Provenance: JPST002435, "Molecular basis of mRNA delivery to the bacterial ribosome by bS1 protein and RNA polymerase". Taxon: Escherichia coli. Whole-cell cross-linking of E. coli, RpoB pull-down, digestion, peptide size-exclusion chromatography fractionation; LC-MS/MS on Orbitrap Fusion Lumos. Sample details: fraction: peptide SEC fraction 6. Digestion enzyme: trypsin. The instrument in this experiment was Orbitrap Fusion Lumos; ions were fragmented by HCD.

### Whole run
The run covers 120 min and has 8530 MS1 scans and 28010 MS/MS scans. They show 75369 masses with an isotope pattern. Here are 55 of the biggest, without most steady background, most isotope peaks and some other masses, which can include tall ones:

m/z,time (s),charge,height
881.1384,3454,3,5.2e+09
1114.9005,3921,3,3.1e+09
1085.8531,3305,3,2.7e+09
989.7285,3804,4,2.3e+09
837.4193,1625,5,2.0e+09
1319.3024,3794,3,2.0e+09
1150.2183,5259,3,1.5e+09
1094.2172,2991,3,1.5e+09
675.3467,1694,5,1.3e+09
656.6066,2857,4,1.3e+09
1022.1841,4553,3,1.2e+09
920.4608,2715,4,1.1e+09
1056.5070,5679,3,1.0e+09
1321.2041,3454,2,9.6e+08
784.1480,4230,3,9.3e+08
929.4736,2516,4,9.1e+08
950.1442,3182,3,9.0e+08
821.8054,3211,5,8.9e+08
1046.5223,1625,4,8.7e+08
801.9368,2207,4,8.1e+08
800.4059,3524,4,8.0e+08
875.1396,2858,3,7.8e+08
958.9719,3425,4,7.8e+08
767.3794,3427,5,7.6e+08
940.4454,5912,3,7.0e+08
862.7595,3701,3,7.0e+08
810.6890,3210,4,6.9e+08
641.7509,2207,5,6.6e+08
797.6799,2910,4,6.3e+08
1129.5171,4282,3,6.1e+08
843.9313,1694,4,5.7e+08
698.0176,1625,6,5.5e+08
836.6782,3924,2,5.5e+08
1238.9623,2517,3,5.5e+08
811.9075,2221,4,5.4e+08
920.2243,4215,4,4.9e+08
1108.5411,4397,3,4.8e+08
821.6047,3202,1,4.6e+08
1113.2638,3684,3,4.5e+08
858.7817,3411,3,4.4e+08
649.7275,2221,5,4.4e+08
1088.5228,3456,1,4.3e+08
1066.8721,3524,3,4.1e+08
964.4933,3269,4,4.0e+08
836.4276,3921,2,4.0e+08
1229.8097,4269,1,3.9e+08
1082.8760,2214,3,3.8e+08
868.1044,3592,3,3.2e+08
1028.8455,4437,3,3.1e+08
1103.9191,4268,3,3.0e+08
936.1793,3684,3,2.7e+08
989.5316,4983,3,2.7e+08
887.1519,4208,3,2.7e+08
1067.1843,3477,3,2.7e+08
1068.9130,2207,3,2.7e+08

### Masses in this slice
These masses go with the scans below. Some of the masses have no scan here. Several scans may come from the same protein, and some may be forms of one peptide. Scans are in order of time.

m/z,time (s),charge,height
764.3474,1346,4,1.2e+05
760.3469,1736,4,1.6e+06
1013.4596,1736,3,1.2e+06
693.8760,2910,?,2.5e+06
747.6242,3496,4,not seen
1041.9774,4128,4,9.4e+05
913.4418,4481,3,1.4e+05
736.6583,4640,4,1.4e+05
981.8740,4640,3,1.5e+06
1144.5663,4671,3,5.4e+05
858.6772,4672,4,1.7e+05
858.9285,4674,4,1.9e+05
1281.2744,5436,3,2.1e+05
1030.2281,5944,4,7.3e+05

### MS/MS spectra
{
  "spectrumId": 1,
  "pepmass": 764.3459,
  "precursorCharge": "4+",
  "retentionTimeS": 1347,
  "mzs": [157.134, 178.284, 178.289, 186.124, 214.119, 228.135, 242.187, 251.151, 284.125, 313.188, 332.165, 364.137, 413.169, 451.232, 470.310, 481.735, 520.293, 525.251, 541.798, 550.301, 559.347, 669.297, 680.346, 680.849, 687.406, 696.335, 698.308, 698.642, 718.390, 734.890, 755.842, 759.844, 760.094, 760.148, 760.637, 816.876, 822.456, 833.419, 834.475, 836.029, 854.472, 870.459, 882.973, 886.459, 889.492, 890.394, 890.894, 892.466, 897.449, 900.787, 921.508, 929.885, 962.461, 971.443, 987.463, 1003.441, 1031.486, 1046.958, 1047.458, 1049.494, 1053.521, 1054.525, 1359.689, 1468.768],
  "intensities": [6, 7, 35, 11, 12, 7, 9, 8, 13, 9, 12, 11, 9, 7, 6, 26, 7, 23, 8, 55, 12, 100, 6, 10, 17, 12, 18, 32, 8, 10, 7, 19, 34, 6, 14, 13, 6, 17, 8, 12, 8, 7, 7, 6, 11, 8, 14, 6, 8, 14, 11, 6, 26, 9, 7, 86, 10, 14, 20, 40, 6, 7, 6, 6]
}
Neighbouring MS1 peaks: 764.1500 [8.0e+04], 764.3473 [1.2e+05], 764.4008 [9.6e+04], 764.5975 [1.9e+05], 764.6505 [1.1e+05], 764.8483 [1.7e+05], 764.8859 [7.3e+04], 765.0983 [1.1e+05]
Top hit: IHAEVPADESPEM[+15.9949]TEGYEGFYHLASMK
Estimated probability: 90%
Protein: Peptidase T (pepT, P65804)
Ions assigned:
  1053.521 y9
  816.876 y14 2+
  890.394 y15 2+
  1003.441 y17 2+
  669.297 y17 3+
  1046.958 y18 2+
  698.308 y18 3+
  251.151 b2
  451.232 b4
  550.301 b5
  718.390 b7
  833.419 b8
  962.461 b9
  481.735 b9 2+
  1049.494 b10
  525.251 b10 2+
  836.029 b22 3+
  971.443 y17-CH4SO 2+
  1031.486 b10-H2O
  759.844 precursor-H2O 4+
  760.094 precursor-NH3 4+
  284.125 internal-PAD
  413.169 internal-PADE
  698.642 y18 3+ isotope
  890.894 y15 2+ isotope
  1047.458 y18 2+ isotope
  1054.525 y9 isotope

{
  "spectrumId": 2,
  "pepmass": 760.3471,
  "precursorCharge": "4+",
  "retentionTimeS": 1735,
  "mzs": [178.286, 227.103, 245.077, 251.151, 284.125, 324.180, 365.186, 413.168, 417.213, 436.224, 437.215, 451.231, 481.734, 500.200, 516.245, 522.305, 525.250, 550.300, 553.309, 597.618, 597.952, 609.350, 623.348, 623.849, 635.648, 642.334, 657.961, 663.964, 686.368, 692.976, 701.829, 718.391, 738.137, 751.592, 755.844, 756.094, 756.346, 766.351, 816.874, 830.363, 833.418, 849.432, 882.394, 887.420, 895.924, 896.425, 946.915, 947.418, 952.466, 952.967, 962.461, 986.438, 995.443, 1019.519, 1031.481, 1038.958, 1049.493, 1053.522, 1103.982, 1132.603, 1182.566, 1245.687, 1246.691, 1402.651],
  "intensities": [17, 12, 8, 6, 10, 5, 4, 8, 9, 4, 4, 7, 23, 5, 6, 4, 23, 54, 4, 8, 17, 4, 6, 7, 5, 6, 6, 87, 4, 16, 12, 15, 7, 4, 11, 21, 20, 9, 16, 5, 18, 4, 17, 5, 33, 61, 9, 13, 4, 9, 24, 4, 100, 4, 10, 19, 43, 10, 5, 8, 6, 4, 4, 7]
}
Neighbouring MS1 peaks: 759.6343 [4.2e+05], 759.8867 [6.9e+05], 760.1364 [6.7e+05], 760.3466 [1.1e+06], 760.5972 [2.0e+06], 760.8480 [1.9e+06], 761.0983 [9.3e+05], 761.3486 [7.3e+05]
Compared with scan 1, the neutral mass is about 16.00 Da lighter. Recurring here: that scan's b7, b8, b9, b9 2+, b10, b10 2+, y9 and y14 2+. Shifted by that mass, divided by the ion's charge: that scan's y15 2+ to 882.394, y17 2+ to 995.443, y17 3+ to 663.964, y18 2+ to 1038.958, y18 3+ to 692.976.
Top hit: IHAEVPADESPEMTEGYEGFYHLASMK
Estimated probability: 99%
Protein: Peptidase T (pepT, P65804)
Ions assigned:
  365.186 y3
  436.224 y4
  686.368 y6
  849.432 y7
  1053.522 y9
  1182.566 y10
  1402.651 y12
  701.829 y12 2+
  766.351 y13 2+
  816.874 y14 2+
  882.394 y15 2+
  946.915 y16 2+
  995.443 y17 2+
  663.964 y17 3+
  1038.958 y18 2+
  692.976 y18 3+
  830.363 y22 3+
  251.151 b2
  451.231 b4
  550.300 b5
  324.180 b6 2+
  718.391 b7
  833.418 b8
  417.213 b8 2+
  962.461 b9
  481.734 b9 2+
  1049.493 b10
  525.250 b10 2+
  986.438 y17-H2O 2+
  1031.481 b10-H2O
  516.245 b10-H2O 2+
  522.305 a5
  755.844 precursor-H2O 4+
  756.094 precursor-NH3 4+
  227.103 internal-PE
  245.077 internal-DE
  284.125 internal-PAD
  413.168 internal-PADE
  437.215 internal-HAEV
  500.200 internal-PADES
  756.346 precursor-NH3 4+ isotope
  947.418 y16 2+ isotope

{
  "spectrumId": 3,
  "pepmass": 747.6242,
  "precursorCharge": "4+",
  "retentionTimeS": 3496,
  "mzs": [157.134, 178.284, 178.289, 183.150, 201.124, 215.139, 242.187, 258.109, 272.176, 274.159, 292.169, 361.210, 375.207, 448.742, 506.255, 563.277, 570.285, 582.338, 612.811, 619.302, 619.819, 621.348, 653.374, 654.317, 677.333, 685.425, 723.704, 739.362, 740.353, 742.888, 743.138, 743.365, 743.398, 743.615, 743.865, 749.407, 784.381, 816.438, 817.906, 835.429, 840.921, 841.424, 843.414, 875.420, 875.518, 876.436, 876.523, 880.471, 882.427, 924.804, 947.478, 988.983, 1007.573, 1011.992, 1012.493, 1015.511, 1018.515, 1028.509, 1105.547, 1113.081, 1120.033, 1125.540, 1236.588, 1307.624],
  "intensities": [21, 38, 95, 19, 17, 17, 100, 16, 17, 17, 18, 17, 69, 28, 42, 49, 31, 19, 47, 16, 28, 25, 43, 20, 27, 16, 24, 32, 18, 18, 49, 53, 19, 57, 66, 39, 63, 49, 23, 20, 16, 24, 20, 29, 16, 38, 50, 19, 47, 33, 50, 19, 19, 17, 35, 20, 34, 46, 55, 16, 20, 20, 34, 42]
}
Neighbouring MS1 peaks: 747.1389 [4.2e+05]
Top hit: HRLDVQFDNVEE[+14.0157]AIAMSAMYAANHLK
Estimated probability: 85%
Could also be: other (15%)
Protein: Pyruvate kinase II (pykA, P21599)
Ions assigned:
  582.338 y5
  653.374 y6
  816.438 y7
  947.478 y8
  1018.515 y9
  1105.547 y10
  1236.588 y11
  1307.624 y12
  654.317 y12 2+
  817.906 y15 2+
  882.427 y16 2+
  988.983 y18 2+
  1120.033 y20 2+
  621.348 b5
  749.407 b6
  375.207 b6 2+
  448.742 b7 2+
  506.255 b8 2+
  1125.540 b9
  563.277 b9 2+
  612.811 b10 2+
  677.333 b11 2+
  784.381 b13 2+
  840.921 b14 2+
  876.436 b15 2+
  242.187 y2-H2O
  740.353 b12-NH3 2+
  1011.992 b18-H2O 2+
  743.365 precursor-NH3 4+
  743.615 precursor-NH3 4+ isotope
  743.865 precursor-NH3 4+ 2nd isotope
  841.424 b14 2+ isotope
  1012.493 b18-H2O 2+ isotope

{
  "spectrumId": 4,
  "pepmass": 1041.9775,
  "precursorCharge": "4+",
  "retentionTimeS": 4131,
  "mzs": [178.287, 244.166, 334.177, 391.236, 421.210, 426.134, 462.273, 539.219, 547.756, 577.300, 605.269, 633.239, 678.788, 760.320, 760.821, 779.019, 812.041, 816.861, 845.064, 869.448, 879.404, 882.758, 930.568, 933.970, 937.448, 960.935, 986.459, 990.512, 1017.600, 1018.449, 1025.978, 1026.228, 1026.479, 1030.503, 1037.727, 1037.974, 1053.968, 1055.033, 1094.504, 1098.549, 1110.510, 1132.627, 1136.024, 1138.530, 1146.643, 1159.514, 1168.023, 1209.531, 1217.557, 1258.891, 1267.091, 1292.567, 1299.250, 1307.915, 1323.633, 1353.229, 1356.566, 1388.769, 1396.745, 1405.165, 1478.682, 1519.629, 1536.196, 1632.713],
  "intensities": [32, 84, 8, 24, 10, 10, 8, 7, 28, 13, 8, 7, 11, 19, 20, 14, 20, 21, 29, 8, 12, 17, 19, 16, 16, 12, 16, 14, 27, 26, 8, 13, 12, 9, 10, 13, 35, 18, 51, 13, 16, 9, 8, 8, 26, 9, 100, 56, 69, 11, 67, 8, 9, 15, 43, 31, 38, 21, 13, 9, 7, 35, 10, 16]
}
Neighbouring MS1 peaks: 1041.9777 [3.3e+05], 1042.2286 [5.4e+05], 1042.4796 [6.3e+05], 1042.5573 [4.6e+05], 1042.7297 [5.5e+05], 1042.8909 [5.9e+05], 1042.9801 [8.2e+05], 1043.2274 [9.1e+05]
Top hit: TYLNGDHVTHPDFM[+15.9949]LYDALDVVLYMDPM[+31.9898]C[+57.0215]LDAFPK
Estimated probability: 25%
Could also be: TYLNGDHVTHPDFM[+15.9949]LYDALDVVLYM[+31.9898]DPMC[+57.0215]LDAFPK (10%); other (65%)
Too few site-determining ions to place the modification firmly.
Protein: Glutathione S-transferase class-mu 26 kDa isozyme (P08515, Schistosoma japonicum), if the peptide is right
Ions assigned, taking the likeliest candidate:
  244.166 y2
  391.236 y3
  462.273 y4
  577.300 y5
  1356.566 y11
  678.788 y11 2+
  1519.629 y12
  760.320 y12 2+
  1632.713 y13
  816.861 y13 2+
  1138.530 b10
  879.404 b15 2+
  960.935 b16 2+
  1018.449 b17 2+
  1053.968 b18 2+
  1168.023 b20 2+
  779.019 b20 3+
  1217.557 b21 2+
  812.041 b21 3+
  1267.091 b22 2+
  845.064 b22 3+
  1323.633 b23 2+
  882.758 b23 3+
  1405.165 b24 2+
  1258.891 b32 3+
  1307.915 b33 3+
  1159.514 b20-NH3 2+
  1025.978 precursor-CH4SO 4+
  1037.727 precursor-NH3 4+
  539.219 internal-M[+15.9949]LYD
  760.821 y12 2+ isotope
  1026.228 precursor-CH4SO 4+ isotope
  1026.479 precursor-CH4SO 4+ 2nd isotope
  1037.974 precursor-NH3 4+ isotope

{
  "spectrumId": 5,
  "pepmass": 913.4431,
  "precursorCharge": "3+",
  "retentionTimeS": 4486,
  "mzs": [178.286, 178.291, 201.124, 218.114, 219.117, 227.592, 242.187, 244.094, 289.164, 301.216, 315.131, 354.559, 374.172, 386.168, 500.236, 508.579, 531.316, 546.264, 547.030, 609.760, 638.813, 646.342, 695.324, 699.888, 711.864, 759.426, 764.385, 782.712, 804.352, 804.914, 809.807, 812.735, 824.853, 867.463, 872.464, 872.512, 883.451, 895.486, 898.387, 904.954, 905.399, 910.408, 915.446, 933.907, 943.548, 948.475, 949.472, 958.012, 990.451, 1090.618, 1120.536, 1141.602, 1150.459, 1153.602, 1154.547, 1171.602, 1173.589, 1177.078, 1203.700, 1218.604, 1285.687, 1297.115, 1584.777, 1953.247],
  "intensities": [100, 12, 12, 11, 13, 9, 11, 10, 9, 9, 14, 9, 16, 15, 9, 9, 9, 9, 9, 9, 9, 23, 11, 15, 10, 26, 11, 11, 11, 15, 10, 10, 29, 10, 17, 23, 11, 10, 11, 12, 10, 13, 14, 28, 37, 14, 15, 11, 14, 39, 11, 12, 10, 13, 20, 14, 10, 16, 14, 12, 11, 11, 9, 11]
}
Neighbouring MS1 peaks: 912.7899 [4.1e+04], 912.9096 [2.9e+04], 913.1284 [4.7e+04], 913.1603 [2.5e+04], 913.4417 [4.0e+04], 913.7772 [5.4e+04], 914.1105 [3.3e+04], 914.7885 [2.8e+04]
Top hit: DQAAIDASC[+57.0215]KEC[+57.0215]DALFALLDAELAK
Estimated probability: 90%
Protein: Glutathione S-transferase GstB (gstB, P0ACA7)
Ions assigned:
  531.316 y5
  646.342 y6
  759.426 y7
  872.512 y8
  943.548 y9
  1090.618 y10
  1203.700 y11
  1120.536 y20 2+
  1177.078 y21 2+
  244.094 b2
  315.131 b3
  386.168 b4
  824.853 b15 2+
  898.387 b16 2+
  933.907 b17 2+
  990.451 b18 2+
  201.124 y2-NH3

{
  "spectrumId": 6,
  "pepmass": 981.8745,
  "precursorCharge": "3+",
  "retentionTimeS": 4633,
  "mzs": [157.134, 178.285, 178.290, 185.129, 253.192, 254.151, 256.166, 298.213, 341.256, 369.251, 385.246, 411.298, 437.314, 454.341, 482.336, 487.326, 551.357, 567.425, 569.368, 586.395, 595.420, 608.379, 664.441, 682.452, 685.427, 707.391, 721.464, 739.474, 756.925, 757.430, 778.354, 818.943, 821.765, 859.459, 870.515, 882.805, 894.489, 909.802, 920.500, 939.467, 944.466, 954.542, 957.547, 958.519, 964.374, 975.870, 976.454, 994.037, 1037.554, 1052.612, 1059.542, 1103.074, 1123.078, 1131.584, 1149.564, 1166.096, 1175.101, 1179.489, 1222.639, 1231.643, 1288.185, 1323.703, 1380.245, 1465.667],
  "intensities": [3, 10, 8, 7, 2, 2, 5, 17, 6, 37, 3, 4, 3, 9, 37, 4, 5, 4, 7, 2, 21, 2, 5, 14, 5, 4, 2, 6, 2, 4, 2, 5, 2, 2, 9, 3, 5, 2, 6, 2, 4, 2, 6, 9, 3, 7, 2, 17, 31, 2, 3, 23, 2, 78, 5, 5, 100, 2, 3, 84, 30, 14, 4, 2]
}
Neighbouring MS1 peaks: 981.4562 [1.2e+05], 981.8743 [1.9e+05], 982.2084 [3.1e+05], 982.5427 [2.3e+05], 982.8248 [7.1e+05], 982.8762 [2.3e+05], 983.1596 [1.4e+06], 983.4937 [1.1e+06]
Top hit: LALAILSGMSAQQFVNAVEREEVGALVK
Estimated probability: 99%
Protein: Holliday junction branch migration complex subunit RuvA (ruvA, P0A811)
Ions assigned:
  487.326 y5
  586.395 y6
  707.391 y13 2+
  756.925 y14 2+
  894.489 y16 2+
  958.519 y17 2+
  994.037 y18 2+
  1037.554 y19 2+
  1103.074 y20 2+
  1131.584 y21 2+
  1175.101 y22 2+
  1231.643 y23 2+
  1288.185 y24 2+
  1323.703 y25 2+
  882.805 y25 3+
  1380.245 y26 2+
  920.500 y26 3+
  185.129 b2
  298.213 b3
  369.251 b4
  482.336 b5
  595.420 b6
  682.452 b7
  739.474 b8
  870.515 b9
  957.547 b10
  341.256 y3-H2O
  569.368 y6-NH3
  1123.078 y21-NH3 2+
  1166.096 y22-H2O 2+
  1222.639 y23-H2O 2+
  664.441 b7-H2O
  721.464 b8-H2O
  157.134 a2
  454.341 a5
  567.425 a6
  975.870 precursor-H2O 3+
  256.166 internal-ALA
  385.246 internal-AILS
  411.298 internal-LAIL

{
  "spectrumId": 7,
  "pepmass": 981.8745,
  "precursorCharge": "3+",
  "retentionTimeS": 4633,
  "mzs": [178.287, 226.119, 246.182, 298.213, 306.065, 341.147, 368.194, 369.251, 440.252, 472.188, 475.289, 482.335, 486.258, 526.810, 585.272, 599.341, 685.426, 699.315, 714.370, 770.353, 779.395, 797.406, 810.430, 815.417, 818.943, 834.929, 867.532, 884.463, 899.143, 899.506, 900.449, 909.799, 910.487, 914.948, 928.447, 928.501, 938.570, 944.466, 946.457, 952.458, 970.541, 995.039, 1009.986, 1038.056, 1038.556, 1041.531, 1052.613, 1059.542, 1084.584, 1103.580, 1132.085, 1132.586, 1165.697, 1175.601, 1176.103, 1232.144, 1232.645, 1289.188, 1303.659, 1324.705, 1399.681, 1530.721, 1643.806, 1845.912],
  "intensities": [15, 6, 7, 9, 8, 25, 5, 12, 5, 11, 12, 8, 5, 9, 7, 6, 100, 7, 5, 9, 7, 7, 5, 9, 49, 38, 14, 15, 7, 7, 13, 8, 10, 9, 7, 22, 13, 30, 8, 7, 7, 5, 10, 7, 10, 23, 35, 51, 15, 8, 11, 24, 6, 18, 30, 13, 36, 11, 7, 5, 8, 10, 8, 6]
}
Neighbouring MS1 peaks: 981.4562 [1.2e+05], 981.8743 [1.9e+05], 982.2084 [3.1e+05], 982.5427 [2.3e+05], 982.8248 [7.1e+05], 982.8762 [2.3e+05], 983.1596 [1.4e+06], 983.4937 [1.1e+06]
Same precursor as scan 6 and at about the same time. The peaks in common include that scan's b3, b4 and b5.
Top hit: LALAILSGMSAQQFVNAVEREEVGALVK
Estimated probability: 60%
Could also be: other (40%)
Protein: Holliday junction branch migration complex subunit RuvA (ruvA, P0A811), if the peptide is right
Ions assigned:
  246.182 y2
  298.213 b3
  369.251 b4
  482.335 b5

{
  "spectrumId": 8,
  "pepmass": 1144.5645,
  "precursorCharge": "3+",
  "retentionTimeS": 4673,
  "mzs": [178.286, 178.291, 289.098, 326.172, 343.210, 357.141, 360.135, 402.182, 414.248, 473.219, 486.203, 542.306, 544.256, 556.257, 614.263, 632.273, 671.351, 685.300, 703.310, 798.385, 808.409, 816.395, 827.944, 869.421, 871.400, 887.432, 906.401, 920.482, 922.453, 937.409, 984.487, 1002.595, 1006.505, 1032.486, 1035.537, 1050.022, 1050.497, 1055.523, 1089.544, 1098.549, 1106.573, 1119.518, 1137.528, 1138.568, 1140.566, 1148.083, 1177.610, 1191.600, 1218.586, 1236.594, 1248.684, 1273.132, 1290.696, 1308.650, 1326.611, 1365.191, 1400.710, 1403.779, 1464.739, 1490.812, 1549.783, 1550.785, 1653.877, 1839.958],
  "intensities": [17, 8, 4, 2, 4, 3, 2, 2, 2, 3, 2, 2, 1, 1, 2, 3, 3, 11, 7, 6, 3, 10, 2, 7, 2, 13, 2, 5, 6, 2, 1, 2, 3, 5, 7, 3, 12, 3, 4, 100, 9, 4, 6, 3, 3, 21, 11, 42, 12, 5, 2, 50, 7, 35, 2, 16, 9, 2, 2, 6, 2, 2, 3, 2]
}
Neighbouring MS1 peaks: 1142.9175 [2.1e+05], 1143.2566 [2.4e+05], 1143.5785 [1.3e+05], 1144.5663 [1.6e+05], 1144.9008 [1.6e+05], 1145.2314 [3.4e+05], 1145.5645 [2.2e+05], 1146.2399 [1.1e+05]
Top hit: ETLC[+57.0215]QALAYSVPSGDWYSLLAALNHEQAPAR
Estimated probability: 99%
Protein: DNA polymerase III subunit delta' (holB, P28631)
Ions assigned:
  343.210 y3
  414.248 y4
  542.306 y5
  671.351 y6
  808.409 y7
  922.453 y8
  1035.537 y9
  1106.573 y10
  1177.610 y11
  1290.696 y12
  1403.779 y13
  1490.812 y14
  1653.877 y15
  1839.958 y16
  920.482 y16 2+
  1006.505 y18 2+
  1050.022 y19 2+
  1098.549 y20 2+
  1148.083 y21 2+
  1191.600 y22 2+
  1273.132 y23 2+
  1308.650 y24 2+
  1365.191 y25 2+
  1400.710 y26 2+
  1464.739 y27 2+
  632.273 b5
  703.310 b6
  816.395 b7
  887.432 b8
  1050.497 b9
  1137.528 b10
  1236.594 b11
  1089.544 y10-NH3
  326.172 b3-H2O
  486.203 b4-H2O
  614.263 b5-H2O
  685.300 b6-H2O
  798.385 b7-H2O
  869.421 b8-H2O
  1032.486 b9-H2O
  1119.518 b10-H2O
  1218.586 b11-H2O
  1138.568 precursor-H2O 3+
  289.098 internal-C[+57.0215]Q
  357.141 internal-PSGD
  360.135 internal-C[+57.0215]QA
  402.182 internal-LC[+57.0215]Q
  473.219 internal-LC[+57.0215]QA

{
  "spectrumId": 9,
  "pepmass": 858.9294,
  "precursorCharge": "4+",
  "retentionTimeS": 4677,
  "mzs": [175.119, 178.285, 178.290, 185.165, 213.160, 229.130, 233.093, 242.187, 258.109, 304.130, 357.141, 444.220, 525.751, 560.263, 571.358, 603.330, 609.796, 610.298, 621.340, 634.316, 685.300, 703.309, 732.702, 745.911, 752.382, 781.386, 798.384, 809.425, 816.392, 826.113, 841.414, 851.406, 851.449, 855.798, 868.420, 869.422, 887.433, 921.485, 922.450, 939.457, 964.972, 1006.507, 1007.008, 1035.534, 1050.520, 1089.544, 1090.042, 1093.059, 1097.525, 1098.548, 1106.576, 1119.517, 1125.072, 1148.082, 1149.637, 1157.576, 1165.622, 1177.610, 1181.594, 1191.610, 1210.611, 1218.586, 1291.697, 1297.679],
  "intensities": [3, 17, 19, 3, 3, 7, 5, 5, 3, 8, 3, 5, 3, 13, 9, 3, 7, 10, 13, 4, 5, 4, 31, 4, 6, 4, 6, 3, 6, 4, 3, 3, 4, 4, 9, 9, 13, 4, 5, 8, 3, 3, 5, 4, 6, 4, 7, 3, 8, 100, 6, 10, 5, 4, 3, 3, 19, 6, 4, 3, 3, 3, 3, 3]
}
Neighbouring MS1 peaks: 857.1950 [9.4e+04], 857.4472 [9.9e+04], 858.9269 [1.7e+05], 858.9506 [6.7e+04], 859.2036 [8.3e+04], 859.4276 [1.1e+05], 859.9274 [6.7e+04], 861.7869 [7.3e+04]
Top hit: ETLC[+57.0215]QALAYSVPSGDWYSLLAALNHEQAPAR as its M+1 isotope
Estimated probability: 90%
Protein: DNA polymerase III subunit delta' (holB, P28631)
Ions assigned:
  175.119 y1
  922.450 y8
  1035.534 y9
  1106.576 y10
  1177.610 y11
  745.911 y14 2+
  1006.507 y18 2+
  1098.548 y20 2+
  732.702 y20 3+
  1148.082 y21 2+
  703.309 b6
  816.392 b7
  887.433 b8
  229.130 y2-NH3
  1089.544 y10-NH3
  1090.042 y20-NH3 2+
  685.300 b6-H2O
  798.384 b7-H2O
  869.422 b8-H2O
  1119.517 b10-H2O
  1218.586 b11-H2O
  258.109 internal-EQ
  357.141 internal-PSGD
  1007.008 y18 2+ isotope

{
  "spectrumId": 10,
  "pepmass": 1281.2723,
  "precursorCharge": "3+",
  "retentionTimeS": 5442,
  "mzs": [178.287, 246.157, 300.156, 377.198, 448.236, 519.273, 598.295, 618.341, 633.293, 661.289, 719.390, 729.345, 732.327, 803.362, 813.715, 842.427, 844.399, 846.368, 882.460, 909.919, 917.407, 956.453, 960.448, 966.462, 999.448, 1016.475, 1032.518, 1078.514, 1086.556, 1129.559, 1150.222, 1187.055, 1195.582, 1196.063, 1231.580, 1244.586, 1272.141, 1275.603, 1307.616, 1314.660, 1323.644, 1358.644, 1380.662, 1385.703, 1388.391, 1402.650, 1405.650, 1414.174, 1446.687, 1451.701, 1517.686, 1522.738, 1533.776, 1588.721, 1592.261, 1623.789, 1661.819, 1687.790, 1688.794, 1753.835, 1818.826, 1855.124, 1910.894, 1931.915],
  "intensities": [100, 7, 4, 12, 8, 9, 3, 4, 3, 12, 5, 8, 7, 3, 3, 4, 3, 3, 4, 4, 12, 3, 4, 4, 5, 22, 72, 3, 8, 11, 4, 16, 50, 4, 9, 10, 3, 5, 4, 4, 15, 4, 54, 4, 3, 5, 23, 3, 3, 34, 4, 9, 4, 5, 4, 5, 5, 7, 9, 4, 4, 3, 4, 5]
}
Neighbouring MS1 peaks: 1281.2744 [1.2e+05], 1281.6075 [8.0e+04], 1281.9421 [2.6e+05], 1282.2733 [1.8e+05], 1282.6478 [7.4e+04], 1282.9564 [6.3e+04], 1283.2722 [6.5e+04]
Top hit: AEVM[+15.9949]DVANAVLDGTDAVMLSAETAAGQYPSETVAAMAR
Estimated probability: 99%
Protein: Pyruvate kinase II (pykA, P21599)
Ions assigned:
  246.157 y2
  377.198 y3
  448.236 y4
  519.273 y5
  618.341 y6
  719.390 y7
  1032.518 y10
  1195.582 y11
  598.295 y11 2+
  1323.644 y12
  1380.662 y13
  1451.701 y14
  1522.738 y15
  1623.789 y16
  1910.894 y19
  300.156 b3
  661.289 b6
  732.327 b7
  846.368 b8
  917.407 b9
  1016.475 b10
  1129.559 b11
  1244.586 b12
  1402.650 b14
  1517.686 b15
  1588.721 b16
  1687.790 b17
  1818.826 b18
  1931.915 b19
  999.448 b10-NH3
  633.293 a6
  1275.603 precursor-NH3 3+
  1688.794 b17 isotope

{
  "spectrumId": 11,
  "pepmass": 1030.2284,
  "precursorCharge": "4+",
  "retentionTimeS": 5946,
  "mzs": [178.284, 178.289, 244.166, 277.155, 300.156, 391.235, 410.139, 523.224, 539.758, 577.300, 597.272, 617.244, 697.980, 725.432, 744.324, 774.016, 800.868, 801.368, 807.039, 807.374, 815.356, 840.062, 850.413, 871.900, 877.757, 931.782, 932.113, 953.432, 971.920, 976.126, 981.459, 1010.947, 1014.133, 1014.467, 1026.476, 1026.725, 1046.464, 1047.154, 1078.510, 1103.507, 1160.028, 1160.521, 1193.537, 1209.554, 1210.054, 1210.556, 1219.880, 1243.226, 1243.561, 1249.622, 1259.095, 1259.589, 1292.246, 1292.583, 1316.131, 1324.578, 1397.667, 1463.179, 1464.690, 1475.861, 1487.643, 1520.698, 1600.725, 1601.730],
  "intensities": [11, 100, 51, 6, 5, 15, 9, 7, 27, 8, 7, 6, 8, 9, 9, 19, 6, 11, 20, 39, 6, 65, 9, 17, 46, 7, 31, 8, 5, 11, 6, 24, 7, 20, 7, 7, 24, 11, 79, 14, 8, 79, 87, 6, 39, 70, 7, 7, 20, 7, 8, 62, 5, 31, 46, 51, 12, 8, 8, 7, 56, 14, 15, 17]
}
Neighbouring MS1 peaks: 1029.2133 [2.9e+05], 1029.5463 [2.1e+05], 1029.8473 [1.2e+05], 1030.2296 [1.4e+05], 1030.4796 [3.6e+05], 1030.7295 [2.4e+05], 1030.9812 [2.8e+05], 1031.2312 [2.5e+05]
Top hit: TYLN[+0.9840]GDHVTHPDFMLYDALDVVLYMDPMC[+57.0215]LDAFPK
Estimated probability: 70%
Could also be: other (30%)
Protein: Glutathione S-transferase class-mu 26 kDa isozyme (P08515, Schistosoma japonicum), if the peptide is right
Ions assigned:
  244.166 y2
  391.235 y3
  577.300 y5
  850.413 y7
  981.459 y8
  1078.510 y9
  539.758 y9 2+
  1193.537 y10
  597.272 y10 2+
  1324.578 y11
  1487.643 y12
  744.324 y12 2+
  1600.725 y13
  800.868 y13 2+
  815.356 b14 2+
  871.900 b15 2+
  953.432 b16 2+
  1010.947 b17 2+
  1046.464 b18 2+
  697.980 b18 3+
  1160.521 b20 2+
  774.016 b20 3+
  1210.054 b21 2+
  807.039 b21 3+
  1259.589 b22 2+
  840.062 b22 3+
  1316.131 b23 2+
  877.757 b23 3+
  1397.667 b24 2+
  932.113 b24 3+
  1463.179 b25 2+
  1520.698 b26 2+
  1014.133 b26 3+
  1243.226 b32 3+
  1292.246 b33 3+
  277.155 internal-YL
  300.156 internal-DAL
  410.139 internal-YMD
  523.224 internal-MLYD
  617.244 internal-PMC[+57.0215]LD
  807.374 b21 3+ isotope
  1014.467 b26 3+ isotope
  1210.556 b21 2+ isotope
  1243.561 b32 3+ isotope
  1601.730 y13 isotope

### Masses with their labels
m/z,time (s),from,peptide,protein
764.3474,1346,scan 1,IHAEVPADESPEM[+15.9949]TEGYEGFYHLASMK,pepT
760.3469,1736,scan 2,IHAEVPADESPEMTEGYEGFYHLASMK,pepT
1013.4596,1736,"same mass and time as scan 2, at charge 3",IHAEVPADESPEMTEGYEGFYHLASMK,pepT
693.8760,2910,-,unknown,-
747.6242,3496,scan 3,HRLDVQFDNVEE[+14.0157]AIAMSAMYAANHLK,pykA
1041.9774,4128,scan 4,TYLNGDHVTHPDFM[+15.9949]LYDALDVVLYMDPM[+31.9898]C[+57.0215]LDAFPK (only a guess),"Glutathione S-transferase class-mu 26 kDa isozyme (P08515), if the peptide is right"
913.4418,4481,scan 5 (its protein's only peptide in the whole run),DQAAIDASC[+57.0215]KEC[+57.0215]DALFALLDAELAK,gstB (rests on one peptide)
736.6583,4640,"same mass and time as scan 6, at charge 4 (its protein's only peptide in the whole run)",LALAILSGMSAQQFVNAVEREEVGALVK,ruvA (rests on one peptide)
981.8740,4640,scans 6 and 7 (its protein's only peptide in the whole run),LALAILSGMSAQQFVNAVEREEVGALVK,ruvA (rests on one peptide)
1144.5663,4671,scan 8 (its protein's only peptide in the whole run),ETLC[+57.0215]QALAYSVPSGDWYSLLAALNHEQAPAR,holB (rests on one peptide)
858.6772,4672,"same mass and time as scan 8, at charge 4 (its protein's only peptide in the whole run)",ETLC[+57.0215]QALAYSVPSGDWYSLLAALNHEQAPAR,holB (rests on one peptide)
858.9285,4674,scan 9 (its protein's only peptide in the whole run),ETLC[+57.0215]QALAYSVPSGDWYSLLAALNHEQAPAR as its M+1 isotope,holB (rests on one peptide)
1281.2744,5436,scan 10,AEVM[+15.9949]DVANAVLDGTDAVMLSAETAAGQYPSETVAAMAR,pykA
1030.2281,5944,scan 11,TYLN[+0.9840]GDHVTHPDFMLYDALDVVLYMDPMC[+57.0215]LDAFPK (uncertain),"Glutathione S-transferase class-mu 26 kDa isozyme (P08515), if the peptide is right"

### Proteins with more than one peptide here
- Scans 3 and 10: 2 peptides of Pyruvate kinase II (pykA, P21599). These scans cover residues 299-336 and 352-377 of its 480 residues.